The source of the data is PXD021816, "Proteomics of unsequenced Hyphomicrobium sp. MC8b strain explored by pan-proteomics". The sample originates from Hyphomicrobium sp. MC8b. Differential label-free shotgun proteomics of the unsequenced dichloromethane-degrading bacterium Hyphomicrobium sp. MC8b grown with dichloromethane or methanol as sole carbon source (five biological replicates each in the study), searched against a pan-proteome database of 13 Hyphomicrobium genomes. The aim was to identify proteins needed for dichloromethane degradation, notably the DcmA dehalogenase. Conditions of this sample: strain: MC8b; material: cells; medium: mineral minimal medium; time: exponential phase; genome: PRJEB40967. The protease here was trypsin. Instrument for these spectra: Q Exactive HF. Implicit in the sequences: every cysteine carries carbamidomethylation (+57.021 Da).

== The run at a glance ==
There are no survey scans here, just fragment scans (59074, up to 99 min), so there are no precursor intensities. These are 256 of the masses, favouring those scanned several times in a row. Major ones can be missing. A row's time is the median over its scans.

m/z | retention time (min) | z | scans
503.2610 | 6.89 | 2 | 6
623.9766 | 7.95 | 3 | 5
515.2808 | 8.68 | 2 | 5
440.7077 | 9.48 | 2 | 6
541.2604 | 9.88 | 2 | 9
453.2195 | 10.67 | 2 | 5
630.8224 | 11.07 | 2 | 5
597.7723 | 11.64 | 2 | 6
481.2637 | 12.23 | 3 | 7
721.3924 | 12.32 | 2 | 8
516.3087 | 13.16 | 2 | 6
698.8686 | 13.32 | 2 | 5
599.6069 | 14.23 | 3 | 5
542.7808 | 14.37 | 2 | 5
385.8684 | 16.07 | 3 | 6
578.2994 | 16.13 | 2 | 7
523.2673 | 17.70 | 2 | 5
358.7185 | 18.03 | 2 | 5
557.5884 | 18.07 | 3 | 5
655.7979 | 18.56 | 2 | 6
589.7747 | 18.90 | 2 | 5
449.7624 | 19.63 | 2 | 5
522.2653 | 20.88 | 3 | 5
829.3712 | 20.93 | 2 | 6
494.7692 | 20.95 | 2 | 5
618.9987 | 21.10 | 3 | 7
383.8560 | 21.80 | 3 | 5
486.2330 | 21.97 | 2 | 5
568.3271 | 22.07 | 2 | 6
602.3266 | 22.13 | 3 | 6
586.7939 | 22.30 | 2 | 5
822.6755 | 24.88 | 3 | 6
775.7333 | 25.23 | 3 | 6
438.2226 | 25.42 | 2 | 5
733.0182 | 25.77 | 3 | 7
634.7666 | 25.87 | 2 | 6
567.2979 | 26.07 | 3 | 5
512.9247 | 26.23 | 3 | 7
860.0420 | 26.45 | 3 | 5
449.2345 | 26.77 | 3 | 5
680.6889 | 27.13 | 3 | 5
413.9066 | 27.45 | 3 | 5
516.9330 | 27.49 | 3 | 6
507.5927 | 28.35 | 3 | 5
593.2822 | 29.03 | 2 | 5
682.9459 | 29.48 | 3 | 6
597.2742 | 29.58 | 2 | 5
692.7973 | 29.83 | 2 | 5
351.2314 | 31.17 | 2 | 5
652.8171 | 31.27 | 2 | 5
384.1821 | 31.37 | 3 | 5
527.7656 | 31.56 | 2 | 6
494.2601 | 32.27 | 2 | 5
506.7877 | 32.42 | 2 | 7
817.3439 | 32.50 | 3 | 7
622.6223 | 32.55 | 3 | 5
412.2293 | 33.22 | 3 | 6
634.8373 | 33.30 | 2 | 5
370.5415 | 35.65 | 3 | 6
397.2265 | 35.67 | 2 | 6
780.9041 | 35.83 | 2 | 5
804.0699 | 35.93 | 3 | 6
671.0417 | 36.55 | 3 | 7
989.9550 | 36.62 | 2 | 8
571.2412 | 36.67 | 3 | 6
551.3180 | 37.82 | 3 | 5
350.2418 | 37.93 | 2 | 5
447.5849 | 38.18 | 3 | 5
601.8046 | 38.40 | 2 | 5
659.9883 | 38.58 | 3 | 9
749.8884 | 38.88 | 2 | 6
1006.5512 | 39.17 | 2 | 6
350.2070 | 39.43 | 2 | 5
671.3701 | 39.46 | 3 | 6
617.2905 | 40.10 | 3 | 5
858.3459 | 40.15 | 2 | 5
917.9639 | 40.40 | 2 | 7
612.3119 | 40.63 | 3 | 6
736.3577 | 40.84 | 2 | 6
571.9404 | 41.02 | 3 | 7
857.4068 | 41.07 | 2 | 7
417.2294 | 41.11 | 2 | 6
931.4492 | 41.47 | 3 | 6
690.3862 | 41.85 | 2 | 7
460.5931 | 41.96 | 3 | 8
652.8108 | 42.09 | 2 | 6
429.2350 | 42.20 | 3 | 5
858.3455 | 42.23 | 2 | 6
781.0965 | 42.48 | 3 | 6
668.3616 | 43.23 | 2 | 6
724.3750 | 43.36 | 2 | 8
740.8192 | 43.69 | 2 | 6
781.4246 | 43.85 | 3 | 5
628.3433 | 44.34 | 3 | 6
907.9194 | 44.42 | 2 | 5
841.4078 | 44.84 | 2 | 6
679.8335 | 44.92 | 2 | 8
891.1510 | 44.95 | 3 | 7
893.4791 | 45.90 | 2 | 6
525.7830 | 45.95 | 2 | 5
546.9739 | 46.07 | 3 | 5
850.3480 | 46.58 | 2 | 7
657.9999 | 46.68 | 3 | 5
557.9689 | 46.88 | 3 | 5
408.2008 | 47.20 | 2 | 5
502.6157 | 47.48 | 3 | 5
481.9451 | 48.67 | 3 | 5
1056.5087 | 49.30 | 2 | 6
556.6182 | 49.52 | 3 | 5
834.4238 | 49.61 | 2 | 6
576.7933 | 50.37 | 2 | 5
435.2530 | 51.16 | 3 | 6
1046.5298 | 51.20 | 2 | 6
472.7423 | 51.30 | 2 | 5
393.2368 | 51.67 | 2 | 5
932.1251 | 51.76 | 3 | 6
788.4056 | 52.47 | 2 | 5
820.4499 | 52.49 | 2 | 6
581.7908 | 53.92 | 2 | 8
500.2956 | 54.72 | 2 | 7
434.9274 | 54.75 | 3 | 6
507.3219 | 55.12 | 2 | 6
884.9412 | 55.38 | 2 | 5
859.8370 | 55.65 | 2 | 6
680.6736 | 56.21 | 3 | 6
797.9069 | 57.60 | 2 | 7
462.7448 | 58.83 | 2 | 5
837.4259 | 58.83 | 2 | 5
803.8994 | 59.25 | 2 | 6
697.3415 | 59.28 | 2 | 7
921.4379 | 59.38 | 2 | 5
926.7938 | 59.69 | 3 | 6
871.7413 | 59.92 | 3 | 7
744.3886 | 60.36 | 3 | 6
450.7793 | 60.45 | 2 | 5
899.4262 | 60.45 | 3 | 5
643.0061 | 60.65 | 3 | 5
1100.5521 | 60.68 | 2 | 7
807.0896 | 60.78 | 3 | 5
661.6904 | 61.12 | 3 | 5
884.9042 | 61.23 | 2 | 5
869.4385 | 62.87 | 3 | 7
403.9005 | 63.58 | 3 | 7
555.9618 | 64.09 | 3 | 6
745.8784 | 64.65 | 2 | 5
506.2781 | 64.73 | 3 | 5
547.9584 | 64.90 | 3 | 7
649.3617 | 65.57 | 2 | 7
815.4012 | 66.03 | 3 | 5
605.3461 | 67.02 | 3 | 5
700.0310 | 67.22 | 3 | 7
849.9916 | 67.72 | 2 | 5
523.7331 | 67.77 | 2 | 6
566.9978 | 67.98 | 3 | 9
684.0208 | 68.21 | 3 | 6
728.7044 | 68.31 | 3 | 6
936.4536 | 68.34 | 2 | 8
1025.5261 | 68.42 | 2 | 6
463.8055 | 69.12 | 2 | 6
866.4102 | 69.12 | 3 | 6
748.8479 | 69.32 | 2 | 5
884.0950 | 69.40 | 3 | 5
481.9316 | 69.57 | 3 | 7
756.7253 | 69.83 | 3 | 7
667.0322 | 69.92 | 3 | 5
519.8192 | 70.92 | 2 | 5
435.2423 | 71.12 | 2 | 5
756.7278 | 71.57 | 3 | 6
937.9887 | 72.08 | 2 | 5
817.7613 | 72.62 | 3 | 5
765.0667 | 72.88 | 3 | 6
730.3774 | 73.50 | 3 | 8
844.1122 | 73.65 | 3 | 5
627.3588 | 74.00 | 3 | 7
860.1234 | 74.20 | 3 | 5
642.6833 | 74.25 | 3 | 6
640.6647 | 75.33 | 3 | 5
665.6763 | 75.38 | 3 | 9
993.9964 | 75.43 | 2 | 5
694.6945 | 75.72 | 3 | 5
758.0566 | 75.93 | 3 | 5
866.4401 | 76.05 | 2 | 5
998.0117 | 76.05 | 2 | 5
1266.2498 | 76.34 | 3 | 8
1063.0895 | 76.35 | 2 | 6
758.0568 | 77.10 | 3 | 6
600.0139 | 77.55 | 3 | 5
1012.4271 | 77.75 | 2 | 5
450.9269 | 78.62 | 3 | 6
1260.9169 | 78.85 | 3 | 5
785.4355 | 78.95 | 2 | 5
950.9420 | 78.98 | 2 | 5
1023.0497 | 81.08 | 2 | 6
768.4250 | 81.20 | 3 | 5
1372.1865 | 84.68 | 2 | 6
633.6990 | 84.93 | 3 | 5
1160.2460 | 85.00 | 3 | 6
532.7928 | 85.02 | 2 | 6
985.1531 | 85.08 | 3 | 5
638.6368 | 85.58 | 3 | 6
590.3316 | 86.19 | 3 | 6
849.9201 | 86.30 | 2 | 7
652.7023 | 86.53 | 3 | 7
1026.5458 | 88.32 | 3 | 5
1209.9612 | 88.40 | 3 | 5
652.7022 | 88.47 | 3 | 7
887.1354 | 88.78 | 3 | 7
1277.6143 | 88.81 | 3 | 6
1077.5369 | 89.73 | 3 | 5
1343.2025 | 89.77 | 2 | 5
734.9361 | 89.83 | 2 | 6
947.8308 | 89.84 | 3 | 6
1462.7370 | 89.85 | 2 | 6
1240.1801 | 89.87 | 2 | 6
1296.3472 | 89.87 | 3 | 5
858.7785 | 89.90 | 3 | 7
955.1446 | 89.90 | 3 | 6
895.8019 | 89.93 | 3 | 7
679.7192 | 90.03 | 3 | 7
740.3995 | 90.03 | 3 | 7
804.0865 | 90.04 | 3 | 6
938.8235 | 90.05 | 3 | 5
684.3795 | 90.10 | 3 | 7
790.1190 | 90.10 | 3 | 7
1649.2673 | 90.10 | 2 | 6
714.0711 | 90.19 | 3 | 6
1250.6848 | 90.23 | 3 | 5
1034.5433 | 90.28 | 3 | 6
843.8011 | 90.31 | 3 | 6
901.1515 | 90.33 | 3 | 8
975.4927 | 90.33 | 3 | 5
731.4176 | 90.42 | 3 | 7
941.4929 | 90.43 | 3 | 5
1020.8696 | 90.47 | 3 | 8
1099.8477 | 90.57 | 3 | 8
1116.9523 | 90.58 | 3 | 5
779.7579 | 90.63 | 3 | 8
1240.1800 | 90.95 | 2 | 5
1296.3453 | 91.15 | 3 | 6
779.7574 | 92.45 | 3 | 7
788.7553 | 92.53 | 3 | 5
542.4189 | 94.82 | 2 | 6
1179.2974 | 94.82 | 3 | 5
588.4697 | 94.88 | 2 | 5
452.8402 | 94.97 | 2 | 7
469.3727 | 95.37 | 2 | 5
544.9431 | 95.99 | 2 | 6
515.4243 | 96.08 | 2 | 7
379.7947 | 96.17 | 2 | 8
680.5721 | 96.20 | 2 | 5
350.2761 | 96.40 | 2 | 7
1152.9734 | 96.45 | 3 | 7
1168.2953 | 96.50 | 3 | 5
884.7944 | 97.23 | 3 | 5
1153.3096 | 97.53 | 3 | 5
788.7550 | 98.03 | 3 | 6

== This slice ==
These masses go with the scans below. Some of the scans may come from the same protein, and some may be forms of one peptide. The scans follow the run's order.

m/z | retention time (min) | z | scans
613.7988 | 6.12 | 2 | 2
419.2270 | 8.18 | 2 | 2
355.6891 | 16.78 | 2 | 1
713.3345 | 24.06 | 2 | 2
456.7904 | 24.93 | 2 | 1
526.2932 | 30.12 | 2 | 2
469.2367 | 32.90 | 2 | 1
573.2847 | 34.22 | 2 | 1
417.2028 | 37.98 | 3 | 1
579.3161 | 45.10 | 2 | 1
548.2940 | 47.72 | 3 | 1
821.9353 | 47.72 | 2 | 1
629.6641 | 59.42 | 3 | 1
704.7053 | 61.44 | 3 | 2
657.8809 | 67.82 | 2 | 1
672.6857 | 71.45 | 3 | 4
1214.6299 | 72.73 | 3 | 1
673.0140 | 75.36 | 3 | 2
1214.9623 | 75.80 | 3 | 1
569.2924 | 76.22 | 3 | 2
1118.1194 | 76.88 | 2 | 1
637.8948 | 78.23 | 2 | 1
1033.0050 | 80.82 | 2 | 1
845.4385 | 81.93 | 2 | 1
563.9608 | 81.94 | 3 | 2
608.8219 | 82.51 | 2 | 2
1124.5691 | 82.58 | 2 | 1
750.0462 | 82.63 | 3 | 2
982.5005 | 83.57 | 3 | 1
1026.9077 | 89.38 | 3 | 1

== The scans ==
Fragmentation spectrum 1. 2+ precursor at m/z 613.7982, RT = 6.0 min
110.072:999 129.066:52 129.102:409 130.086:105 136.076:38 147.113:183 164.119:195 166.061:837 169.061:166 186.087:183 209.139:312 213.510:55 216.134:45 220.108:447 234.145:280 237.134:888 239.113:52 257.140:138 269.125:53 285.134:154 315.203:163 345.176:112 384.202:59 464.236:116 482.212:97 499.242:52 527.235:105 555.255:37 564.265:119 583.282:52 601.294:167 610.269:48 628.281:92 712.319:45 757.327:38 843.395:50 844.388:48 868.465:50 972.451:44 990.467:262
Assignments: y1 +K (147.113) | y2 +S (234.145) | y4 +TE (464.236) | y5 +H (601.294) | y7 +NQ (843.395) | y8 +F (990.467) | y9^2+ +H (564.265) | b2 +VH (237.134) | b3 +F (384.202) | y1-H2O (129.102) | y1-NH3 (130.086) | y2-H2O (216.134) | y3-H2O (345.176) | y5-H2O (583.282) | y6-NH3 (712.319) | y8-H2O (972.451) | y9-H2O^2+ (555.255) | a2 (209.139) | HT internal (239.113) | HF-CO internal (257.140) | HF internal (285.134) | HFNQ internal (527.235) | Imm-H (110.072)
Candidate sequences:
1. VHFNQHTESK (0.99)
Source protein: MaoC domain-containing protein dehydratase (HYPDE_39543, N0BBF7, Hyphomicrobium denitrificans)

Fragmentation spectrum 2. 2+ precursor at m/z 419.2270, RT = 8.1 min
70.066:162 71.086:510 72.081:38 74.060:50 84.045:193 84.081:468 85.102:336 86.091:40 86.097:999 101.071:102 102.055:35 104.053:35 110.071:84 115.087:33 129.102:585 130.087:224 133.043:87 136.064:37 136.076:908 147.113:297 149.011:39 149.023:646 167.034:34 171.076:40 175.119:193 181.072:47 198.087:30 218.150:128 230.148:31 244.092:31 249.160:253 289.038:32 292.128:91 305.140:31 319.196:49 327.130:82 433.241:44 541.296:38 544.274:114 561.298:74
Assignments: y1 +K (147.113) | y2 +A (218.150) | y3 +T (319.196) | y4 +N (433.241) | y5 +Q (561.298) | y1-H2O (129.102) | y1-NH3 (130.087) | y5-NH3 (544.274) | a2 (249.160) | YQ internal (292.128) | Imm-T (74.060) | Imm-Q-NH3 (84.045) | Imm-K-NH3 (84.081) | Imm-L/I (86.097) | Imm-Q (101.071) | Imm-Y (136.076)
Candidate sequences:
1. LYQNTAK (0.98)
Source protein: MaoC domain-containing protein dehydratase (HYPDE_39543, N0BBF7, Hyphomicrobium denitrificans)

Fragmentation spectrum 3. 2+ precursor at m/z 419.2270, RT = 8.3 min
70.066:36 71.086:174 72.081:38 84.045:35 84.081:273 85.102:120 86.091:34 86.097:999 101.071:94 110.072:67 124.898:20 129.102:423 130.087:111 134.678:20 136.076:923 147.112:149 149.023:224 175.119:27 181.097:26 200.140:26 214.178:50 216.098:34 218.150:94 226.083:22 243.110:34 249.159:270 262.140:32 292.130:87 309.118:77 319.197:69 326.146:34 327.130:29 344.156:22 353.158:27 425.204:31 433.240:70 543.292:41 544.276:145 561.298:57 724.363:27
Same precursor as scan 2 and at about the same time. Recurring here: that scan's y1, y2, y3, y4 and y5.
Assignments: y1 +K (147.112) | y2 +A (218.150) | y3 +T (319.197) | y4 +N (433.240) | y5 +Q (561.298) | y6 +Y (724.363) | y1-H2O (129.102) | y1-NH3 (130.087) | y2-H2O (200.140) | y5-H2O (543.292) | y5-NH3 (544.276) | a2 (249.159) | NT internal (216.098) | QN internal (243.110) | YQ internal (292.130) | QNT-H2O internal (326.146) | QNT internal (344.156) | Imm-Q-NH3 (84.045) | Imm-K-NH3 (84.081) | Imm-L/I (86.097) | Imm-Q (101.071) | Imm-Y (136.076)
Candidate sequences:
1. LYQNTAK (0.99)
Source protein: MaoC domain-containing protein dehydratase (HYPDE_39543, N0BBF7, Hyphomicrobium denitrificans)

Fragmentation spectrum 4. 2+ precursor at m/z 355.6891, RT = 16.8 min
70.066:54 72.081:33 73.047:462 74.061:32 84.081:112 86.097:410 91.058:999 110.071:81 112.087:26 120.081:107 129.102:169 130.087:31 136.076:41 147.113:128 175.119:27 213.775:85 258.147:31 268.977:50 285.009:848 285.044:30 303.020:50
Assignments: no ion series assigned
Candidate sequences: not identified

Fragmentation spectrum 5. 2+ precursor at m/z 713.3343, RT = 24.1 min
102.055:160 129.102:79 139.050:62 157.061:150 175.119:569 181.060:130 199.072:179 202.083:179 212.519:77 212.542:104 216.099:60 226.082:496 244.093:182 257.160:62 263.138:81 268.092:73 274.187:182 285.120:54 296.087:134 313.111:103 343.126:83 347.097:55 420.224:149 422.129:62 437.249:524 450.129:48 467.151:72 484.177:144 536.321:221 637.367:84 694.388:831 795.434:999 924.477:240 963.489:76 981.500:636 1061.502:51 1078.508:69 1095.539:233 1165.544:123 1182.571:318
Assignments: y1 +R (175.119) | y2 +V (274.187) | y3 +Y (437.249) | y4 +V (536.321) | y5 +T (637.367) | y6 +G (694.388) | y7 +T (795.434) | y8 +E (924.477) | y9 +G (981.500) | y10 +N (1095.539) | y11 +S (1182.571) | b2 +EN (244.093) | y2-NH3 (257.160) | y3-NH3 (420.224) | y9-H2O (963.489) | y10-NH3 (1078.508) | y11-NH3 (1165.544) | b2-H2O (226.082) | b3-H2O (313.111) | b5-H2O (484.177) | a1 (102.055) | a2 (216.099) | NS internal (202.083) | VY internal (263.138)
Candidate sequences:
1. ENSNGETGTVYVR (0.99)
Source protein: MaoC domain-containing protein dehydratase (HYPDE_39543, N0BBF7, Hyphomicrobium denitrificans)

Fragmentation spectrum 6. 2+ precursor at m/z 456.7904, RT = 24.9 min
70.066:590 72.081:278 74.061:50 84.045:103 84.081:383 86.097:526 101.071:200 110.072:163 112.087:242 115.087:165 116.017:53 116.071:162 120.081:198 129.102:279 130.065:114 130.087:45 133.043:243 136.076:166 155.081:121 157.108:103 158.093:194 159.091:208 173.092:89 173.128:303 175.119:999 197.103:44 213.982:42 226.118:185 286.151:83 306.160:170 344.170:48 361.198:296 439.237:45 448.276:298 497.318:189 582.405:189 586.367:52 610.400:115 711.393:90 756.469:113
Assignments: y1 +R (175.119) | y5 (586.367) | y7 +GL (756.469) | b5 (497.318) | b6 +I (610.400) | y1-H2O (157.108) | y1-NH3 (158.093) | y2-NH3 (286.151) | b2-NH3 (197.103) | a6 (582.405) | precursor-NH3^2+ (448.276) | Imm-Q-NH3 (84.045) | Imm-L/I (86.097) | Imm-Q (101.071) | Imm-R-NH3 (112.087)
Candidate sequences:
1. RGLIGIQR (0.99)
Source protein: Zinc metalloprotease (SAMN04488557_2036, A0A1I7NFW4, Hyphomicrobium facile)

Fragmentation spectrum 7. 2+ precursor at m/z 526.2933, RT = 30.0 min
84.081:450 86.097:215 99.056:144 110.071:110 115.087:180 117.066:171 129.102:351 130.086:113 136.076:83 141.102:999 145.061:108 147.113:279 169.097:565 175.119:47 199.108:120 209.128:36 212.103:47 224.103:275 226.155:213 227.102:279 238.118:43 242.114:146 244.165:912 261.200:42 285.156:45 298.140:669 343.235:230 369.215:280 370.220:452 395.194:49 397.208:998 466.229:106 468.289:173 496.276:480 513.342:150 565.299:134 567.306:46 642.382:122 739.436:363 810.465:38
Assignments: y1 +K (147.113) | y2 +P (244.165) | y3 +V (343.235) | y5 +AV (513.342) | y6 +E (642.382) | y7 +P (739.436) | y7^2+ (370.220) | y8 +A (810.465) | b2 +GS (145.061) | b3 +P (242.114) | y1-H2O (129.102) | y1-NH3 (130.086) | y2-H2O (226.155) | b3-H2O (224.103) | a2 (117.066) | APE internal (298.140) | PAPE internal (395.194) | PEAV internal (397.208) | PAPEA internal (466.229) | PEAVV internal (496.276) | PAPEAV internal (565.299) | Imm-K-NH3 (84.081)
Candidate sequences:
1. GSPAPEAVVPK (0.99)
Source protein: MaoC domain-containing protein dehydratase (HYPDE_39543, N0BBF7, Hyphomicrobium denitrificans)

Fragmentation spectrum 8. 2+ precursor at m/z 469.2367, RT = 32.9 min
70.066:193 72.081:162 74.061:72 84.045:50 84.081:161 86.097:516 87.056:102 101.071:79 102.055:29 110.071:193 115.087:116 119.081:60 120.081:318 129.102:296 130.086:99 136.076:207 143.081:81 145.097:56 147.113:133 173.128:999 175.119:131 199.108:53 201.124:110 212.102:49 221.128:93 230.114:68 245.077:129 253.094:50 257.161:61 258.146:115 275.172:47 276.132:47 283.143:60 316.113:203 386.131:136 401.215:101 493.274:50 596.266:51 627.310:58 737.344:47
Assignments: y1 +K (147.113) | y2 +Q (275.172) | y4 +AF (493.274) | y6 +DE (737.344) | b2 +SL (201.124) | y1-H2O (129.102) | y1-NH3 (130.086) | y2-H2O (257.161) | y2-NH3 (258.146) | a2 (173.128) | DE internal (245.077) | FQ internal (276.132) | DEA internal (316.113) | Imm-E-H2O (84.045) | Imm-K-NH3 (84.081) | Imm-L/I (86.097) | Imm-Q (101.071) | Imm-E (102.055) | Imm-F (120.081)
Candidate sequences:
1. SLDEAFQK (0.95)
Source protein: a variant or close relative of Apolipoprotein A1/A4/E domain-containing protein (SAMN04488557_3734, A0A1I7NVF7, Hyphomicrobium facile)

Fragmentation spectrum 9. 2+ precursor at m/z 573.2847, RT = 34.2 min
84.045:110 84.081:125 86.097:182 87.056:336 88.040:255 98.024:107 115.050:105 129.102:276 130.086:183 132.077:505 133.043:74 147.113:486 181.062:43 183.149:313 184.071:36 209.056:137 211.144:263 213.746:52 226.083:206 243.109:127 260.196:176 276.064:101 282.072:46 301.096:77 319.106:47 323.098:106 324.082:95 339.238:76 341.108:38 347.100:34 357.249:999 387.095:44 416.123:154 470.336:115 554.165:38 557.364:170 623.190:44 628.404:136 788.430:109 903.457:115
Assignments: y1 +K (147.113) | y2 +L (260.196) | y3 +P (357.249) | y4 +L (470.336) | y5 +S (557.364) | y6 +A (628.404) | y7 +C (788.430) | y8 +D (903.457) | b2 +NQ (243.109) | y1-H2O (129.102) | y1-NH3 (130.086) | y3-H2O (339.238) | b2-NH3 (226.083) | b3-NH3 (341.108) | a1 (87.056) | LP-CO internal (183.149) | LP internal (211.144) | DC internal (276.064) | CAS-H2O internal (301.096) | CAS internal (319.106) | DCA internal (347.100) | Imm-Q-NH3 (84.045) | Imm-K-NH3 (84.081) | Imm-L/I (86.097) | Imm-D (88.040) | Imm-C(cam) (133.043)
Candidate sequences:
1. NQDCASLPLK (0.99)
Source protein: a variant or close relative of MaoC domain-containing protein dehydratase (HYPDE_39543, N0BBF7, Hyphomicrobium denitrificans)

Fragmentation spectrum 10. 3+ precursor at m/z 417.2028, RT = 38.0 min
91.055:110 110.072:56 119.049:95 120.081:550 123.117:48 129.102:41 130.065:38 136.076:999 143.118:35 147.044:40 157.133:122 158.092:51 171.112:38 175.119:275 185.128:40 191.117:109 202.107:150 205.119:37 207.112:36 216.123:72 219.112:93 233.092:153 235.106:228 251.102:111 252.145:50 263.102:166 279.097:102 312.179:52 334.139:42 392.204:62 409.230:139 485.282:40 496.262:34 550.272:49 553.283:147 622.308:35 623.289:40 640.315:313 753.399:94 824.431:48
Assignments: y1 +R (175.119) | y2 +H (312.179) | y3 +P (409.230) | y3^2+ (205.119) | y4 +S (496.262) | y5 +G (553.283) | y6 +S (640.315) | y7 +L (753.399) | y8 +A (824.431) | b2 +YD (279.097) | y1-NH3 (158.092) | y3-NH3 (392.204) | y6-H2O (622.308) | y6-NH3 (623.289) | a2 (251.102) | AL-CO internal (157.133) | AL internal (185.128) | FA-CO internal (191.117) | FA internal (219.112) | DF-CO internal (235.106) | DF internal (263.102) | DFA internal (334.139) | Imm-H (110.072) | Imm-F (120.081) | Imm-Y (136.076)
Candidate sequences:
1. YDFALSGSPHR (0.99)
Source protein: a variant or close relative of MaoC domain-containing protein dehydratase (HYPDE_39543, N0BBF7, Hyphomicrobium denitrificans)

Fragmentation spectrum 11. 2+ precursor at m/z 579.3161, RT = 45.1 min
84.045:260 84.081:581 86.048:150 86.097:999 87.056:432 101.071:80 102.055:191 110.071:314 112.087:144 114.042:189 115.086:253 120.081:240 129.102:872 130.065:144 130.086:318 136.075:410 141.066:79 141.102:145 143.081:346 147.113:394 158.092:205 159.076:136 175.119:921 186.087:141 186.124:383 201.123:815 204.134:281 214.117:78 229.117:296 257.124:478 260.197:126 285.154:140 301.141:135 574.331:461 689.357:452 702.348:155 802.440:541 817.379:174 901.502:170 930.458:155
Assignments: y1 +R (175.119) | y5 (574.331) | y6 +D (689.357) | y7 +L (802.440) | y8 +V (901.502) | b2 +AA (143.081) | b3 +N (257.124) | y1-NH3 (158.092) | a2 (115.086) | ANV internal (285.154) | Imm-L/I (86.097) | Imm-N (87.056) | Imm-R-NH3 (112.087)
Candidate sequences:
1. AANVLDTANLR (0.99)
Source protein: a variant or close relative of Apolipoprotein A1/A4/E domain-containing protein (SAMN04488557_3734, A0A1I7NVF7, Hyphomicrobium facile)

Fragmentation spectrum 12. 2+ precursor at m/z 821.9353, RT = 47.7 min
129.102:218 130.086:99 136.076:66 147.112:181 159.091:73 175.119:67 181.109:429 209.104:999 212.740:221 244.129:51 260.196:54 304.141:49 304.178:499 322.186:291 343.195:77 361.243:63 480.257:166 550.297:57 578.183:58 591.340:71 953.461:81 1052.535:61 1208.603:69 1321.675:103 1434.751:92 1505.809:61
Assignments: y1 +K (147.112) | y2 +L (260.196) | y3 +T (361.243) | y5 +TE (591.340) | y11 (1208.603) | y12 +L (1321.675) | y13 +L (1434.751) | y14 +A (1505.809) | b2 +HA (209.104) | b3 +L (322.186) | b5 +LD (550.297) | b9 (953.461) | b10 +V (1052.535) | y1-H2O (129.102) | y1-NH3 (130.086) | b3-H2O (304.178) | a2 (181.109)
Candidate sequences:
1. HALLDTSTNVTETLK (0.99)
Source protein: Apolipoprotein A1/A4/E domain-containing protein (SAMN04488557_3734, A0A1I7NVF7, Hyphomicrobium facile)

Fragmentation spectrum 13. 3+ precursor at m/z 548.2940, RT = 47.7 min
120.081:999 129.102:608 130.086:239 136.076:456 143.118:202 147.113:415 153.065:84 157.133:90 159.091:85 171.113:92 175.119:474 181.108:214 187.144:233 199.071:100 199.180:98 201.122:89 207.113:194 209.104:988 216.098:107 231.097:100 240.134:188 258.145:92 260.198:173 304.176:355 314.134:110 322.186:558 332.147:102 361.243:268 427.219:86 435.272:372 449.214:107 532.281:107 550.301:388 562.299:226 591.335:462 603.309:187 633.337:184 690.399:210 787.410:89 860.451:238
The same neutral mass as scan 12, in a different charge state and at about the same time. Shared peaks include scan 12's b2, b3, b5, y1, y2, y3 and y5.
Assignments: y1 +K (147.113) | y2 +L (260.198) | y3 +T (361.243) | y5 +TE (591.335) | y6 +V (690.399) | b2 +HA (209.104) | b3 +L (322.186) | b4 +L (435.272) | b5 +D (550.301) | y1-H2O (129.102) | y1-NH3 (130.086) | y7-NH3 (787.410) | b3-H2O (304.176) | b5-H2O (532.281) | b6-H2O (633.337) | a2 (181.108) | VT internal (201.122) | TN internal (216.098) | TE internal (231.097) | TET-H2O internal (314.134) | TET internal (332.147)
Candidate sequences:
1. HALLDTSTNVTETLK (0.99)
Source protein: Apolipoprotein A1/A4/E domain-containing protein (SAMN04488557_3734, A0A1I7NVF7, Hyphomicrobium facile)

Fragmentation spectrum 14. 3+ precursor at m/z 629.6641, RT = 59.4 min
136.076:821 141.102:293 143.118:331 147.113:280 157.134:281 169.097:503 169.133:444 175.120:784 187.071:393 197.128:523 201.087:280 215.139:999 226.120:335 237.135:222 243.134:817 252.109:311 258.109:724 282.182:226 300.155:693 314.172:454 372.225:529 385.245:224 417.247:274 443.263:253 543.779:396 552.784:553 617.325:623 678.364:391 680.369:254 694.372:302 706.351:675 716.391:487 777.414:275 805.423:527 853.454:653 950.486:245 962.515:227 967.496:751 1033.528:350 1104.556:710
Assignments: y1 +R (175.120) | y3 +LE (417.247) | y5 +AE (617.325) | y6 +V (716.391) | y7 +H (853.454) | y8 +N (967.496) | y9 +H (1104.556) | y9^2+ (552.784) | y12^2+ +ALV (694.372) | b3 +AGE (258.109) | y9-H2O^2+ (543.779) | GEL internal (300.155) | LEA internal (314.172)
Candidate sequences:
1. AGELEALVHNHVAELER (0.99)
Source protein: Apolipoprotein A1/A4/E domain-containing protein (SAMN04488557_3734, A0A1I7NVF7, Hyphomicrobium facile)
Looks chimeric with: RYESGIVLDPVTIAPQK/3 at m/z 629.35, with y1 (147.113) | y3 (372.225) | y4 (443.263) | b6 (706.351) | b7 (805.423) | b9 (1033.528)

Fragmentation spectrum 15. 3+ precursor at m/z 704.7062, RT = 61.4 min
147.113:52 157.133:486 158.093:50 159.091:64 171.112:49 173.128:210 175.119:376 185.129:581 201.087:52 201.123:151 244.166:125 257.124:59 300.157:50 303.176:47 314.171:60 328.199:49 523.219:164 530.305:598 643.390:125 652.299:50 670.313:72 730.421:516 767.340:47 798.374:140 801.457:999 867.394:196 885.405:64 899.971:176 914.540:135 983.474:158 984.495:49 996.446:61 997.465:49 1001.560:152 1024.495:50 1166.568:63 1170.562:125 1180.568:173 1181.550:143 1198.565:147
Assignments: y1 +R (175.119) | y5 (530.305) | y6 +L (643.390) | y7 +S (730.421) | y8 +A (801.457) | y9 +I (914.540) | y17^2+ (899.971) | b2 +LA (185.129) | b3 +E (314.171) | b9 (983.474) | b11 +QS (1198.565) | y1-NH3 (158.093) | y3-NH3 (328.199) | b11-H2O (1180.568) | b11-NH3 (1181.550) | a2 (157.133) | LG internal (171.112) | SI-CO internal (173.128) | AE internal (201.087) | SI internal (201.123) | GQA internal (257.124) | PDRTAE internal (670.313)
Candidate sequences:
1. LAEPDRTAEQSIASLGQAVR (0.99)
Source protein: Apolipoprotein A1/A4/E domain-containing protein (SAMN04488557_3734, A0A1I7NVF7, Hyphomicrobium facile)

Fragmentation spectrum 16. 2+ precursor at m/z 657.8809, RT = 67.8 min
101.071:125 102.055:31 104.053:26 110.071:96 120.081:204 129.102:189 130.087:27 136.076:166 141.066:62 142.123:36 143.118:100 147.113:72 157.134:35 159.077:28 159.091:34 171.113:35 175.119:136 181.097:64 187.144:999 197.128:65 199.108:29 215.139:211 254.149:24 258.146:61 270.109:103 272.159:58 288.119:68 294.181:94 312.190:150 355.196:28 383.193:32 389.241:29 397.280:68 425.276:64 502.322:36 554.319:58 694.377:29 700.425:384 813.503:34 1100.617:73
Assignments: y1 +K (147.113) | y3 +IE (389.241) | y4 +L (502.322) | y6 +PT (700.425) | y7 +I (813.503) | y10 +GTE (1100.617) | b2 +TL (215.139) | b3 +G (272.159) | y1-H2O (129.102) | y1-NH3 (130.087) | y2-H2O (258.146) | b2-H2O (197.128) | b3-H2O (254.149) | b4-H2O (355.196) | b7-H2O (694.377) | a2 (187.144) | GT-H2O internal (141.066) | LG-CO internal (143.118) | GT internal (159.077) | LG internal (171.113) | PT-H2O internal (181.097) | PT internal (199.108) | GTE-H2O internal (270.109) | GTE internal (288.119) | IPT-H2O internal (294.181) | IPT internal (312.190) | IPTL internal (425.276) | PTLIE internal (554.319) | Imm-E (102.055)
Candidate sequences:
1. TLGTEIPTLIEK (0.99)
Source protein: Apolipoprotein A1/A4/E domain-containing protein (SAMN04488557_3734, A0A1I7NVF7, Hyphomicrobium facile)

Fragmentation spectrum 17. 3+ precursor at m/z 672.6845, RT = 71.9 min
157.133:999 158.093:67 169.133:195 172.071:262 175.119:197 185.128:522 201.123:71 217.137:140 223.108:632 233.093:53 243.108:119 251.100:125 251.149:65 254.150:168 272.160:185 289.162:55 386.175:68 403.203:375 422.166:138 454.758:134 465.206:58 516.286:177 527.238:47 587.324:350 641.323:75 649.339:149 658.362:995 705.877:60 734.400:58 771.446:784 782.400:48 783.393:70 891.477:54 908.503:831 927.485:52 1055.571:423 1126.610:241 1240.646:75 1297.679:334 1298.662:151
Assignments: y1 +R (175.119) | y3 +GG (289.162) | y4 +N (403.203) | y5 +I (516.286) | y6 +A (587.324) | y7 +A (658.362) | y8 +L (771.446) | y9 +H (908.503) | y9^2+ (454.758) | y10 +F (1055.571) | y11 +A (1126.610) | y12 +N (1240.646) | y13 +G (1297.679) | y13^2+ (649.339) | y14^2+ +L (705.877) | y15^2+ +G (734.400) | b2 +AL (185.128) | b3 +S (272.160) | y1-NH3 (158.093) | y4-NH3 (386.175) | y9-NH3 (891.477) | b3-H2O (254.150) | a2 (157.133) | NG internal (172.071) | LS internal (201.123) | SY-CO internal (223.108) | SY-H2O internal (233.093) | GNA internal (243.108) | SY internal (251.100) | HL internal (251.149) | SYNG internal (422.166)
Candidate sequences:
1. ALSYNGLGNAFHLAAINGGR (0.99)
Source protein: MaoC domain-containing protein dehydratase (HYPDE_39543, N0BBF7, Hyphomicrobium denitrificans)

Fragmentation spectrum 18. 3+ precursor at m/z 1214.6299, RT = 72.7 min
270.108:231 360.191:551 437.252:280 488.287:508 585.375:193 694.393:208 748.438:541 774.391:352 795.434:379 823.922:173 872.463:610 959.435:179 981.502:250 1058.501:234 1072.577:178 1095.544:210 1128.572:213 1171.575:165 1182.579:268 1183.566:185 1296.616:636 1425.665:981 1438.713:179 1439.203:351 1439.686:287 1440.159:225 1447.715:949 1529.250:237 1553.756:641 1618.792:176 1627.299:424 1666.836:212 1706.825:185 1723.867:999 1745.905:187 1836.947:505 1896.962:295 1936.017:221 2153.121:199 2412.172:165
Relative to scan 5, this peptide measures about 2216.21 Da heavier. The peaks in common include scan 5's y3, y6, y7, y9, y10 and y11.
Assignments: y3 +YVR (437.252) | y6 +GTV (694.393) | y7 +T (795.434) | y9 +GE (981.502) | y10 +N (1095.544) | y11 +S (1182.579) | y12 +N (1296.616) | y13 +E (1425.665) | y14 +K (1553.756) | y15 +L (1666.836) | y16 +G (1723.867) | y17 +I (1836.947) | y18 +V (1936.017) | y28^2+ (1447.715) | y29^2+ +Y (1529.250) | y31^2+ +PV (1627.299) | b5 (585.375) | b6 +Y (748.438) | y16-NH3 (1706.825) | y28-H2O^2+ (1438.713) | y28-NH3^2+ (1439.203) | y31-NH3^2+ (1618.792) | PGD internal (270.108) | PVY internal (360.191) | KPVY internal (488.287)
Candidate sequences:
1. FLKPVYPGDTLASTSEVIGLKENSNGETGTVYVR (0.90)
Source protein: MaoC domain-containing protein dehydratase (HYPDE_39543, N0BBF7, Hyphomicrobium denitrificans)

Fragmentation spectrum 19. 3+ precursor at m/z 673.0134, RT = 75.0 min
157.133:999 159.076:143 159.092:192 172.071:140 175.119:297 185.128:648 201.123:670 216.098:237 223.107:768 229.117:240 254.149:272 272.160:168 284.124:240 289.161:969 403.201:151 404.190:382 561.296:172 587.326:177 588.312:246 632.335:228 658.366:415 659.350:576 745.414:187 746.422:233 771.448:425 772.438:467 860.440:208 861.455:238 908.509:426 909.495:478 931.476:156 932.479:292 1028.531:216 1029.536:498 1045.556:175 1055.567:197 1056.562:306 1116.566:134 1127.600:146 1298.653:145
Compared with scan 17, the neutral mass is about 0.99 Da heavier. Recurring here: scan 17's b2, b3, y1 and y3. Moved by the same mass: scan 17's y4 to 404.190, y6 to 588.312, y7 to 659.350, y8 to 772.438, y9 to 909.495.
Assignments: y1 +R (175.119) | y3 +GG (289.161) | y4 +N(deam) (404.190) | y6 +AI (588.312) | y7 +A (659.350) | y8 +L (772.438) | y9 +H (909.495) | y10 +F (1056.562) | y11 +A (1127.600) | y13 +GN (1298.653) | b2 +AL (185.128) | b3 +S (272.160) | b3-H2O (254.149) | a2 (157.133) | NG internal (172.071) | LS internal (201.123) | IN(deam) internal (229.117)
Candidate sequences:
1. ALSYNGLGNAFHLAAIN(deam)GGR (0.98)
Source protein: MaoC domain-containing protein dehydratase (HYPDE_39543, N0BBF7, Hyphomicrobium denitrificans)

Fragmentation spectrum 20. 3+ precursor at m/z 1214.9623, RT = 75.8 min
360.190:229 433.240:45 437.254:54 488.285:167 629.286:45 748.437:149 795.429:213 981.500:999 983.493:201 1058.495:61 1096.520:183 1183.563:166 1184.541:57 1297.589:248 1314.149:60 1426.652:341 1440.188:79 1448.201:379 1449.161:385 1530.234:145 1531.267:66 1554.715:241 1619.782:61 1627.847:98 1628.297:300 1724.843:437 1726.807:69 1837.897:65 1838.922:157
Against scan 18, the neutral mass is about 1.00 Da heavier. Shared peaks include scan 18's b6, y3, y7 and y9. Shifted by that mass: scan 18's y10 to 1096.520, y11 to 1183.563, y12 to 1297.589, y13 to 1426.652, y16 to 1724.843.
Assignments: y3 +YVR (437.254) | y7 (795.429) | y9 +GE (981.500) | y10 +N(deam) (1096.520) | y11 +S (1183.563) | y12 +N (1297.589) | y13 +E (1426.652) | y14 +K (1554.715) | y16 +GL (1724.843) | y17 +I (1837.897) | y28^2+ (1448.201) | b6 (748.437) | PVY internal (360.190) | KPVY internal (488.285) | PVYPGD internal (629.286)
Candidate sequences:
1. FLKPVYPGDTLASTSEVIGLKENSN(deam)GETGTVYVR (0.90)
Source protein: MaoC domain-containing protein dehydratase (HYPDE_39543, N0BBF7, Hyphomicrobium denitrificans)

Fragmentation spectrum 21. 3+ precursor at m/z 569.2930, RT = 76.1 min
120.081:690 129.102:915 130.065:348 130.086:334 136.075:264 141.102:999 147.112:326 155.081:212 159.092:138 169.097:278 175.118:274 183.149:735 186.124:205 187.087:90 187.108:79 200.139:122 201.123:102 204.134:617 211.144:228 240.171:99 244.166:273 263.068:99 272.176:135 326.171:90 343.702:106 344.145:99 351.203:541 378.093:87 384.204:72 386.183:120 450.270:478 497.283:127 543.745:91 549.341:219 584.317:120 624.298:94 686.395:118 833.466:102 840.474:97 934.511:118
Assignments: y1 +K (147.112) | y2 +G (204.134) | y3 +F (351.203) | y4 +V (450.270) | y5 +V (549.341) | y6 +H (686.395) | y6^2+ (343.702) | y7 +F (833.466) | y8 +T (934.511) | b2 +AP (169.097) | y1-H2O (129.102) | y1-NH3 (130.086) | y2-H2O (186.124) | y2-NH3 (187.108) | a2 (141.102) | PL-CO internal (183.149) | PL internal (211.144) | DM(ox) internal (263.068) | PLD internal (326.171) | LDD internal (344.145) | DDM(ox) internal (378.093) | FHV internal (384.204) | TFH internal (386.183) | Imm-F (120.081)
Candidate sequences:
1. APLDDM(ox)LTFHVVFGK (0.99)
Source protein: a variant or close relative of MaoC domain-containing protein dehydratase (HYPDE_39543, N0BBF7, Hyphomicrobium denitrificans)

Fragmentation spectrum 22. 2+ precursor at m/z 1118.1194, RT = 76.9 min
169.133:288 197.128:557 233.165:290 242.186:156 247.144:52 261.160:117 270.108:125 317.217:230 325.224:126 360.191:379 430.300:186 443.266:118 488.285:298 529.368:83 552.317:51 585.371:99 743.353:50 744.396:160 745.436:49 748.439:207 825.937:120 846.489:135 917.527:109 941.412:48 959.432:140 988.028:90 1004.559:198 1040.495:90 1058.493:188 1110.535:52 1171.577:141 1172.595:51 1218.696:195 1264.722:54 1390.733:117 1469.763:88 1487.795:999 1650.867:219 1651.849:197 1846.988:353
Relative to scan 18, the neutral mass is about 1406.64 Da lighter. Shared peaks include that scan's b5 and b6. Shifted by that mass, divided by the ion's charge: scan 18's y16 to 317.217 (y3 here), y17 to 430.300 (y4 here), y18 to 529.368 (y5 here), y28^2+ to 744.396 (y15^2+ here), y29^2+ to 825.937 (y16^2+ here).
Assignments: y3 +GLK (317.217) | y4 +I (430.300) | y5 +V (529.368) | y7 +SE (745.436) | y8 +T (846.489) | y10 +AS (1004.559) | y12 +TL (1218.696) | y14 +GD (1390.733) | y15 +P (1487.795) | y15^2+ (744.396) | y16 +Y (1650.867) | y16^2+ (825.937) | y18 +PV (1846.988) | y19^2+ +K (988.028) | b2 +FL (261.160) | b5 +KPV (585.371) | b6 +Y (748.439) | y2-H2O (242.186) | y15-H2O (1469.763) | a2 (233.165) | PV-CO internal (169.133) | PV internal (197.128) | PGD internal (270.108) | KPV internal (325.224) | PVY internal (360.191) | KPVY internal (488.285)
Candidate sequences:
1. FLKPVYPGDTLASTSEVIGLK (0.98)
Source protein: MaoC domain-containing protein dehydratase (HYPDE_39543, N0BBF7, Hyphomicrobium denitrificans)

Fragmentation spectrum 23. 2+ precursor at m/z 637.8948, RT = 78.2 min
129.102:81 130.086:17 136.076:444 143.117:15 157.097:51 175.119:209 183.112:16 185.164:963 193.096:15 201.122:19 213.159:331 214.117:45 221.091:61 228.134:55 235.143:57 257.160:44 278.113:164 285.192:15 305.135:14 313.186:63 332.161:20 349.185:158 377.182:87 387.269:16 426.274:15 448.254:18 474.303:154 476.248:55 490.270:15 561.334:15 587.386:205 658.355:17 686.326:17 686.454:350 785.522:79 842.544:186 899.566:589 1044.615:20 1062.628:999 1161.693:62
Assignments: y1 +R (175.119) | y3 +LV (387.269) | y4 +S (474.303) | y5 +I (587.386) | y6 +V (686.454) | y7 +V (785.522) | y8 +G (842.544) | y9 +G (899.566) | y10 +Y (1062.628) | y11 +V (1161.693) | b2 +IV (213.159) | b5 +YGG (490.270) | y2-NH3 (257.160) | y10-H2O (1044.615) | a2 (185.164) | GV-CO internal (129.102) | GV internal (157.097) | IS-H2O internal (183.112) | YG-CO internal (193.096) | IS internal (201.122) | GGV internal (214.117) | YG internal (221.091) | YGG internal (278.113) | GGVV internal (313.186) | VYGG internal (377.182) | Imm-Y (136.076)
Candidate sequences:
1. IVYGGVVISLVR (0.99)
Source protein: MaoC domain-containing protein dehydratase (HYPDE_39543, N0BBF7, Hyphomicrobium denitrificans)

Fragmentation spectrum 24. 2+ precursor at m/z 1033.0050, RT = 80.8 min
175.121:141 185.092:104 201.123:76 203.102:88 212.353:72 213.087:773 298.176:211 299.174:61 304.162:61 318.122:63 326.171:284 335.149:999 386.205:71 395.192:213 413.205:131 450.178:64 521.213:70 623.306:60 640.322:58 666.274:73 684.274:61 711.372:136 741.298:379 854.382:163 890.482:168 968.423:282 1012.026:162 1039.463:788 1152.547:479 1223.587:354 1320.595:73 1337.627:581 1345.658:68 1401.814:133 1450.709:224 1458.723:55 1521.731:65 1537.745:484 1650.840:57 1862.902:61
Assignments: y1 +R (175.121) | y2 +C (335.149) | y3 +D (450.178) | y4 +A (521.213) | y5 +Y (684.274) | y6 +G (741.298) | y7 +L (854.382) | y8 +N (968.423) | y9 +A (1039.463) | y10 +I (1152.547) | y11 +A (1223.587) | y12 +N (1337.627) | y13 +L (1450.709) | y14 +S (1537.745) | y15 +I (1650.840) | y17 +PD (1862.902) | b2 +TT (203.102) | y2-NH3 (318.122) | y12-NH3 (1320.595) | b2-H2O (185.092) | IS internal (201.123) | PD internal (213.087) | PDI internal (326.171) | SLNA internal (386.205) | PDIS internal (413.205)
Candidate sequences:
1. TTPDISLNAIANLGYADCR (0.99)
Source protein: MaoC domain-containing protein dehydratase (HYPDE_39543, N0BBF7, Hyphomicrobium denitrificans)

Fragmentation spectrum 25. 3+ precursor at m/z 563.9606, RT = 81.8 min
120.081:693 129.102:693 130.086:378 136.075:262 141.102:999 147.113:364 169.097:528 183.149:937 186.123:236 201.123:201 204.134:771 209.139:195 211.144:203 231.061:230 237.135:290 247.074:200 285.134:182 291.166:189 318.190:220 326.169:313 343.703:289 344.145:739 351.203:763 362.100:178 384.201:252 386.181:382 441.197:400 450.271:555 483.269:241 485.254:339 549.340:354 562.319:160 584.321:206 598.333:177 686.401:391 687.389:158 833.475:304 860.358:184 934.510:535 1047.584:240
Against scan 21, this peptide measures about 16.00 Da lighter. The peaks in common include scan 21's y2, y3, y4, y5, y6, y6^2+, y7 and y8.
Assignments: y1 +K (147.113) | y2 +G (204.134) | y3 +F (351.203) | y4 +V (450.271) | y5 +V (549.340) | y6 +H (686.401) | y6^2+ (343.703) | y7 +F (833.475) | y8 +T (934.510) | b2 +AP (169.097) | y1-H2O (129.102) | y1-NH3 (130.086) | y2-H2O (186.123) | a2 (141.102) | PL-CO internal (183.149) | HV-CO internal (209.139) | PL internal (211.144) | DD internal (231.061) | HV internal (237.135) | DM internal (247.074) | FH internal (285.134) | PLD internal (326.169) | LDD internal (344.145) | DDM internal (362.100) | FHV internal (384.201) | TFH internal (386.181) | PLDD internal (441.197) | FHVV internal (483.269) | TFHV internal (485.254) | Imm-F (120.081)
Candidate sequences:
1. APLDDMLTFHVVFGK (0.99)
Source protein: a variant or close relative of MaoC domain-containing protein dehydratase (HYPDE_39543, N0BBF7, Hyphomicrobium denitrificans)

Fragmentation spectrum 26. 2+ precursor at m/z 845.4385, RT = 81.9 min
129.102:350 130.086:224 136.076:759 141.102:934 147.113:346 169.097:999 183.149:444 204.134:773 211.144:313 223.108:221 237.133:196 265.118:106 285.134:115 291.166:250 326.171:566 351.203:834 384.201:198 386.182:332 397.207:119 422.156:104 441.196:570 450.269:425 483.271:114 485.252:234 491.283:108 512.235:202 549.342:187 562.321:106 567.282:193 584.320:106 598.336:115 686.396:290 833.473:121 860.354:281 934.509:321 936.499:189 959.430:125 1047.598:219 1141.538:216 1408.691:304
The same neutral mass as scan 25, in a different charge state and at about the same time. Recurring here: that scan's y1, y2, y3, y4, y5, y6, y7 and y8.
Assignments: y1 +K (147.113) | y2 +G (204.134) | y3 +F (351.203) | y4 +V (450.269) | y5 +V (549.342) | y6 +H (686.396) | y7 +F (833.473) | y8 +T (934.509) | y9 +L (1047.598) | y12 +DDM (1408.691) | b2 +AP (169.097) | b4 +LD (397.207) | b5 +D (512.235) | b10 (1141.538) | y1-H2O (129.102) | y1-NH3 (130.086) | a2 (141.102) | PL-CO internal (183.149) | PL internal (211.144) | HV internal (237.133) | FH internal (285.134) | PLD internal (326.171) | FHV internal (384.201) | TFH internal (386.182) | PLDD internal (441.196) | FHVV internal (483.271) | TFHV internal (485.252)
Candidate sequences:
1. APLDDMLTFHVVFGK (0.99)
Source protein: a variant or close relative of MaoC domain-containing protein dehydratase (HYPDE_39543, N0BBF7, Hyphomicrobium denitrificans)

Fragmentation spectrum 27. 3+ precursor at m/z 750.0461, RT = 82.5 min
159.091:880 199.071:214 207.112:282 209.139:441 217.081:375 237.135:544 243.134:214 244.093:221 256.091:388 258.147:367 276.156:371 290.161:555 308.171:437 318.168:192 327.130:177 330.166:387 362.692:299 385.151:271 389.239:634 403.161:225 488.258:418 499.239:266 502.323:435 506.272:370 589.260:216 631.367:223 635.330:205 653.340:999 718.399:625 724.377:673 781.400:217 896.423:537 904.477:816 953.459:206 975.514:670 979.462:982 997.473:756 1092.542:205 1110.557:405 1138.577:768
Assignments: y2 +EK (276.156) | y3 +I (389.239) | y4 +I (502.323) | y5 +E (631.367) | y6 +S (718.399) | y7 +W (904.477) | y8 +A (975.514) | y8^2+ (488.258) | y9 +Y (1138.577) | b2 +HV (237.135) | b3 +A (308.171) | b5 +PT (506.272) | b6 +F (653.340) | b7 +A (724.377) | b7^2+ (362.692) | b8 +G (781.400) | b9 +D (896.423) | b10 +T (997.473) | b10^2+ (499.239) | b11 +I (1110.557) | y2-H2O (258.147) | b3-H2O (290.161) | b6-H2O (635.330) | b6-H2O^2+ (318.168) | b10-H2O (979.462) | b11-H2O (1092.542) | a2 (209.139) | DT-H2O internal (199.071) | DT internal (217.081) | EI internal (243.134) | AGD internal (244.093) | DTI internal (330.166) | WSE-H2O internal (385.151) | WSE internal (403.161) | PTFAGD internal (589.260) | Imm-W (159.091)
Candidate sequences:
1. HVAPTFAGDTIYAWSEIIEK (0.65)
2. HVAPTFAGDTIYAWSEILEK (0.30)
These differ only by I and L, which have the same mass.
Source protein: MaoC domain-containing protein dehydratase (HYPDE_39543, N0BBF7, Hyphomicrobium denitrificans)

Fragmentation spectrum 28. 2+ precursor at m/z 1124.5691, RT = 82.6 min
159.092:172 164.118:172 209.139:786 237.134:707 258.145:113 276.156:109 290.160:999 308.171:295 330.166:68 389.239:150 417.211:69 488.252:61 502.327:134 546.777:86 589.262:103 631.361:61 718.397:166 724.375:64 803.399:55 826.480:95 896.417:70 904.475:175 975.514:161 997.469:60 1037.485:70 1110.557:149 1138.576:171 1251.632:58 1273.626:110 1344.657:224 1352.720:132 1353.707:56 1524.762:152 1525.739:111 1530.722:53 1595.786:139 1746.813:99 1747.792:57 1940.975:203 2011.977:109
Assignments: y2 +EK (276.156) | y3 +I (389.239) | y4 +I (502.327) | y5 +E (631.361) | y6 +S (718.397) | y7 +W (904.475) | y8 +A (975.514) | y9 +Y (1138.576) | y11 +TI (1352.720) | y13 +GD (1524.762) | y14 +A (1595.786) | y17 +PTF (1940.975) | y18 +A (2011.977) | b2 +HV (237.134) | b3 +A (308.171) | b7 (724.375) | b9 +GD (896.417) | b10 +T (997.469) | b11 +I (1110.557) | b12 +Y (1273.626) | b13 +A (1344.657) | b14 +W (1530.722) | b16 +SE (1746.813) | y2-H2O (258.145) | b3-H2O (290.160) | b11-H2O^2+ (546.777) | a2 (209.139) | DTI internal (330.166) | APTF internal (417.211) | PTFAGD internal (589.262) | Imm-W (159.092)
Candidate sequences:
1. HVAPTFAGDTIYAWSEIIEK (0.65)
2. HVAPTFAGDTIYAWSEILEK (0.30)
These differ only by I and L, which have the same mass.
Source protein: MaoC domain-containing protein dehydratase (HYPDE_39543, N0BBF7, Hyphomicrobium denitrificans)

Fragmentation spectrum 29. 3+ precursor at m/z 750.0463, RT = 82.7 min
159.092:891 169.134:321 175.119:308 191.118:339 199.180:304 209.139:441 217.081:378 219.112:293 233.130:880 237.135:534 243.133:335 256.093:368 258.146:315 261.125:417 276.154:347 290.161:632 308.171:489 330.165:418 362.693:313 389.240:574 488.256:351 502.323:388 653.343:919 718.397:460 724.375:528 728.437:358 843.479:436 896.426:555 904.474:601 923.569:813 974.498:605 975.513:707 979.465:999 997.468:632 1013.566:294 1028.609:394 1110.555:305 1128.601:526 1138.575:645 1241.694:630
Assignments: y2 +EK (276.154) | y3 +I (389.240) | y4 +I (502.323) | y6 +SE (718.397) | y7 +W (904.474) | y8 +A (975.513) | y8^2+ (488.256) | y9 +Y (1138.575) | b2 +HV (237.135) | b3 +A (308.171) | b6 +PTF (653.343) | b7 +A (724.375) | b7^2+ (362.693) | b9 +GD (896.426) | b10 +T (997.468) | b11 +I (1110.555) | y2-H2O (258.146) | b3-H2O (290.161) | b10-H2O (979.465) | a2 (209.139) | FA-CO internal (191.118) | DT internal (217.081) | FA internal (219.112) | EI internal (243.133) | DTI internal (330.165) | Imm-W (159.092)
Candidate sequences:
1. HVAPTFAGDTIYAWSEIIEK (0.65)
2. HVAPTFAGDTIYAWSEILEK (0.30)
These differ only by I and L, which have the same mass.
Source protein: MaoC domain-containing protein dehydratase (HYPDE_39543, N0BBF7, Hyphomicrobium denitrificans)

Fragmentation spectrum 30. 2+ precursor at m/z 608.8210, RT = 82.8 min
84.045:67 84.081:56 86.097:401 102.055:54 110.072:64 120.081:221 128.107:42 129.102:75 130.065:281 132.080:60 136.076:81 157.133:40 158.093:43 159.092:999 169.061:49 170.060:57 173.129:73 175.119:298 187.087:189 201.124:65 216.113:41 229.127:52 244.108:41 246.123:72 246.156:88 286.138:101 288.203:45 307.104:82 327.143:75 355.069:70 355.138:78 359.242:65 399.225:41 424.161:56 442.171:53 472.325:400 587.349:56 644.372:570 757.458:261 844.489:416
Assignments: y1 +R (175.119) | y2 +A (246.156) | y3 +L (359.242) | y4 +L (472.325) | y5 +D (587.349) | y6 +G (644.372) | y7 +L (757.458) | y8 +S (844.489) | y1-NH3 (158.093) | y2-NH3 (229.127) | b2-H2O (169.061) | b3-H2O (355.138) | b4-H2O (442.171) | a1 (102.055) | SL-CO internal (173.129) | SL internal (201.124) | GW-CO internal (216.113) | GW internal (244.108) | LGD internal (286.138) | LGDL internal (399.225) | Imm-E-H2O (84.045) | Imm-L/I (86.097) | Imm-W (159.092)
Candidate sequences:
1. EGWSLGDLLAR (0.99)
Source protein: Apolipoprotein A1/A4/E domain-containing protein (SAMN04488557_3734, A0A1I7NVF7, Hyphomicrobium facile)

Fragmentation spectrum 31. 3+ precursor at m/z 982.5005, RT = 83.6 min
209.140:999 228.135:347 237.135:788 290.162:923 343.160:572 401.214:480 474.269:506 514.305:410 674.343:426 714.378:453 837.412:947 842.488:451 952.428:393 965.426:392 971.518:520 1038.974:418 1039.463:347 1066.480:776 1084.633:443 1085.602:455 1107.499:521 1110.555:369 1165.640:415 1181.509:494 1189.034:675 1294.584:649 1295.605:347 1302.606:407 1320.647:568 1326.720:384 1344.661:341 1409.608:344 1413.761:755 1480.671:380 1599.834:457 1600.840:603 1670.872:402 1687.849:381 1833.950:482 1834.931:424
Assignments: y3 +PER (401.214) | y4 +I (514.305) | y6 +AE (714.378) | y8 +EK (971.518) | y11 +EII (1326.720) | y12 +S (1413.761) | y13 +W (1599.834) | y14 +A (1670.872) | y15 +Y (1833.950) | b2 +HV (237.135) | b11 (1110.555) | b13 +YA (1344.661) | b3-H2O (290.162) | a2 (209.140) | y13 iso1 (1600.840)
Candidate sequences:
1. HVAPTFAGDTIYAWSEIIEKAEIPER via the M+2 peak (0.90)
Source protein: MaoC domain-containing protein dehydratase (HYPDE_39543, N0BBF7, Hyphomicrobium denitrificans)

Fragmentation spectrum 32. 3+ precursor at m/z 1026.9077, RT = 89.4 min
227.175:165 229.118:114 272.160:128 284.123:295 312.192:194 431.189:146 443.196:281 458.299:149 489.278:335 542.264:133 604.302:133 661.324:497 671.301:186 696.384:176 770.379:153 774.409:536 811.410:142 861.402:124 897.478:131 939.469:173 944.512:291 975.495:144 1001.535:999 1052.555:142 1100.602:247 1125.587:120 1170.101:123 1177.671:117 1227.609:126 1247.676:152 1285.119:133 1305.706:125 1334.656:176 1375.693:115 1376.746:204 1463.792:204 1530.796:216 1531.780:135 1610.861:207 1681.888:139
Assignments: no ion series assigned
Candidate sequences: no peptide assigned

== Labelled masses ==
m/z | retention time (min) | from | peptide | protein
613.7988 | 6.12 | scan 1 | VHFNQHTESK | MaoC domain-containing protein dehydratase (N0BBF7)
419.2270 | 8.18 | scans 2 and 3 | LYQNTAK | MaoC domain-containing protein dehydratase (N0BBF7)
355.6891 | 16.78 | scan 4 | unknown | -
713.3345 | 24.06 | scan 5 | ENSNGETGTVYVR | MaoC domain-containing protein dehydratase (N0BBF7)
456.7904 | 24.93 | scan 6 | RGLIGIQR | Zinc metalloprotease (A0A1I7NFW4)
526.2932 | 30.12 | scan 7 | GSPAPEAVVPK | MaoC domain-containing protein dehydratase (N0BBF7)
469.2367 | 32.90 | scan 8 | SLDEAFQK | a variant or close relative of Apolipoprotein A1/A4/E domain-containing protein (A0A1I7NVF7)
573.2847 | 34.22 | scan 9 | NQDCASLPLK | a variant or close relative of MaoC domain-containing protein dehydratase (N0BBF7)
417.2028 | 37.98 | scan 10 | YDFALSGSPHR | a variant or close relative of MaoC domain-containing protein dehydratase (N0BBF7)
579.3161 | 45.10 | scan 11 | AANVLDTANLR | a variant or close relative of Apolipoprotein A1/A4/E domain-containing protein (A0A1I7NVF7)
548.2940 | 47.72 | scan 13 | HALLDTSTNVTETLK | Apolipoprotein A1/A4/E domain-containing protein (A0A1I7NVF7)
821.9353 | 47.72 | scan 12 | HALLDTSTNVTETLK | Apolipoprotein A1/A4/E domain-containing protein (A0A1I7NVF7)
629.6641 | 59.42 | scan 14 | AGELEALVHNHVAELER | Apolipoprotein A1/A4/E domain-containing protein (A0A1I7NVF7)
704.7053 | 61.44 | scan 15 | LAEPDRTAEQSIASLGQAVR | Apolipoprotein A1/A4/E domain-containing protein (A0A1I7NVF7)
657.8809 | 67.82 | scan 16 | TLGTEIPTLIEK | Apolipoprotein A1/A4/E domain-containing protein (A0A1I7NVF7)
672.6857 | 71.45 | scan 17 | ALSYNGLGNAFHLAAINGGR | MaoC domain-containing protein dehydratase (N0BBF7)
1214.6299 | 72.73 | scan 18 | FLKPVYPGDTLASTSEVIGLKENSNGETGTVYVR | MaoC domain-containing protein dehydratase (N0BBF7)
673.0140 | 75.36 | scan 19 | ALSYNGLGNAFHLAAIN(deam)GGR | MaoC domain-containing protein dehydratase (N0BBF7)
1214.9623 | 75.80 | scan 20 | FLKPVYPGDTLASTSEVIGLKENSN(deam)GETGTVYVR | MaoC domain-containing protein dehydratase (N0BBF7)
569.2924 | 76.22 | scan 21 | APLDDM(ox)LTFHVVFGK | a variant or close relative of MaoC domain-containing protein dehydratase (N0BBF7)
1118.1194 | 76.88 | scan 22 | FLKPVYPGDTLASTSEVIGLK | MaoC domain-containing protein dehydratase (N0BBF7)
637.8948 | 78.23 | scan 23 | IVYGGVVISLVR | MaoC domain-containing protein dehydratase (N0BBF7)
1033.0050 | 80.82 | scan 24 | TTPDISLNAIANLGYADCR | MaoC domain-containing protein dehydratase (N0BBF7)
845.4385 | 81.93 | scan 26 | APLDDMLTFHVVFGK | a variant or close relative of MaoC domain-containing protein dehydratase (N0BBF7)
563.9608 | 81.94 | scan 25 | APLDDMLTFHVVFGK | a variant or close relative of MaoC domain-containing protein dehydratase (N0BBF7)
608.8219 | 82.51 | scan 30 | EGWSLGDLLAR | Apolipoprotein A1/A4/E domain-containing protein (A0A1I7NVF7)
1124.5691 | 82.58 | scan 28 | HVAPTFAGDTIYAWSEIIEK (I or L uncertain) | MaoC domain-containing protein dehydratase (N0BBF7)
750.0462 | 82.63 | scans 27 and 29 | HVAPTFAGDTIYAWSEIIEK (I or L uncertain) | MaoC domain-containing protein dehydratase (N0BBF7)
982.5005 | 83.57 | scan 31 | HVAPTFAGDTIYAWSEIIEKAEIPER via the M+2 peak | MaoC domain-containing protein dehydratase (N0BBF7)
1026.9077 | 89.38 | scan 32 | unknown | -

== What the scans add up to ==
- Scans 1, 2, 3, 5, 7, 9, 10, 17, 18, 19, 20, 21, 22, 23, 24, 25, 26, 27, 28, 29 and 31: 14 peptides of MaoC domain-containing protein dehydratase (HYPDE_39543, N0BBF7, Hyphomicrobium denitrificans) or of its close relatives.
- Scans 8, 11, 12, 13, 14, 15, 16 and 30: 7 peptides of Apolipoprotein A1/A4/E domain-containing protein (SAMN04488557_3734, A0A1I7NVF7, Hyphomicrobium facile) or of its close relatives.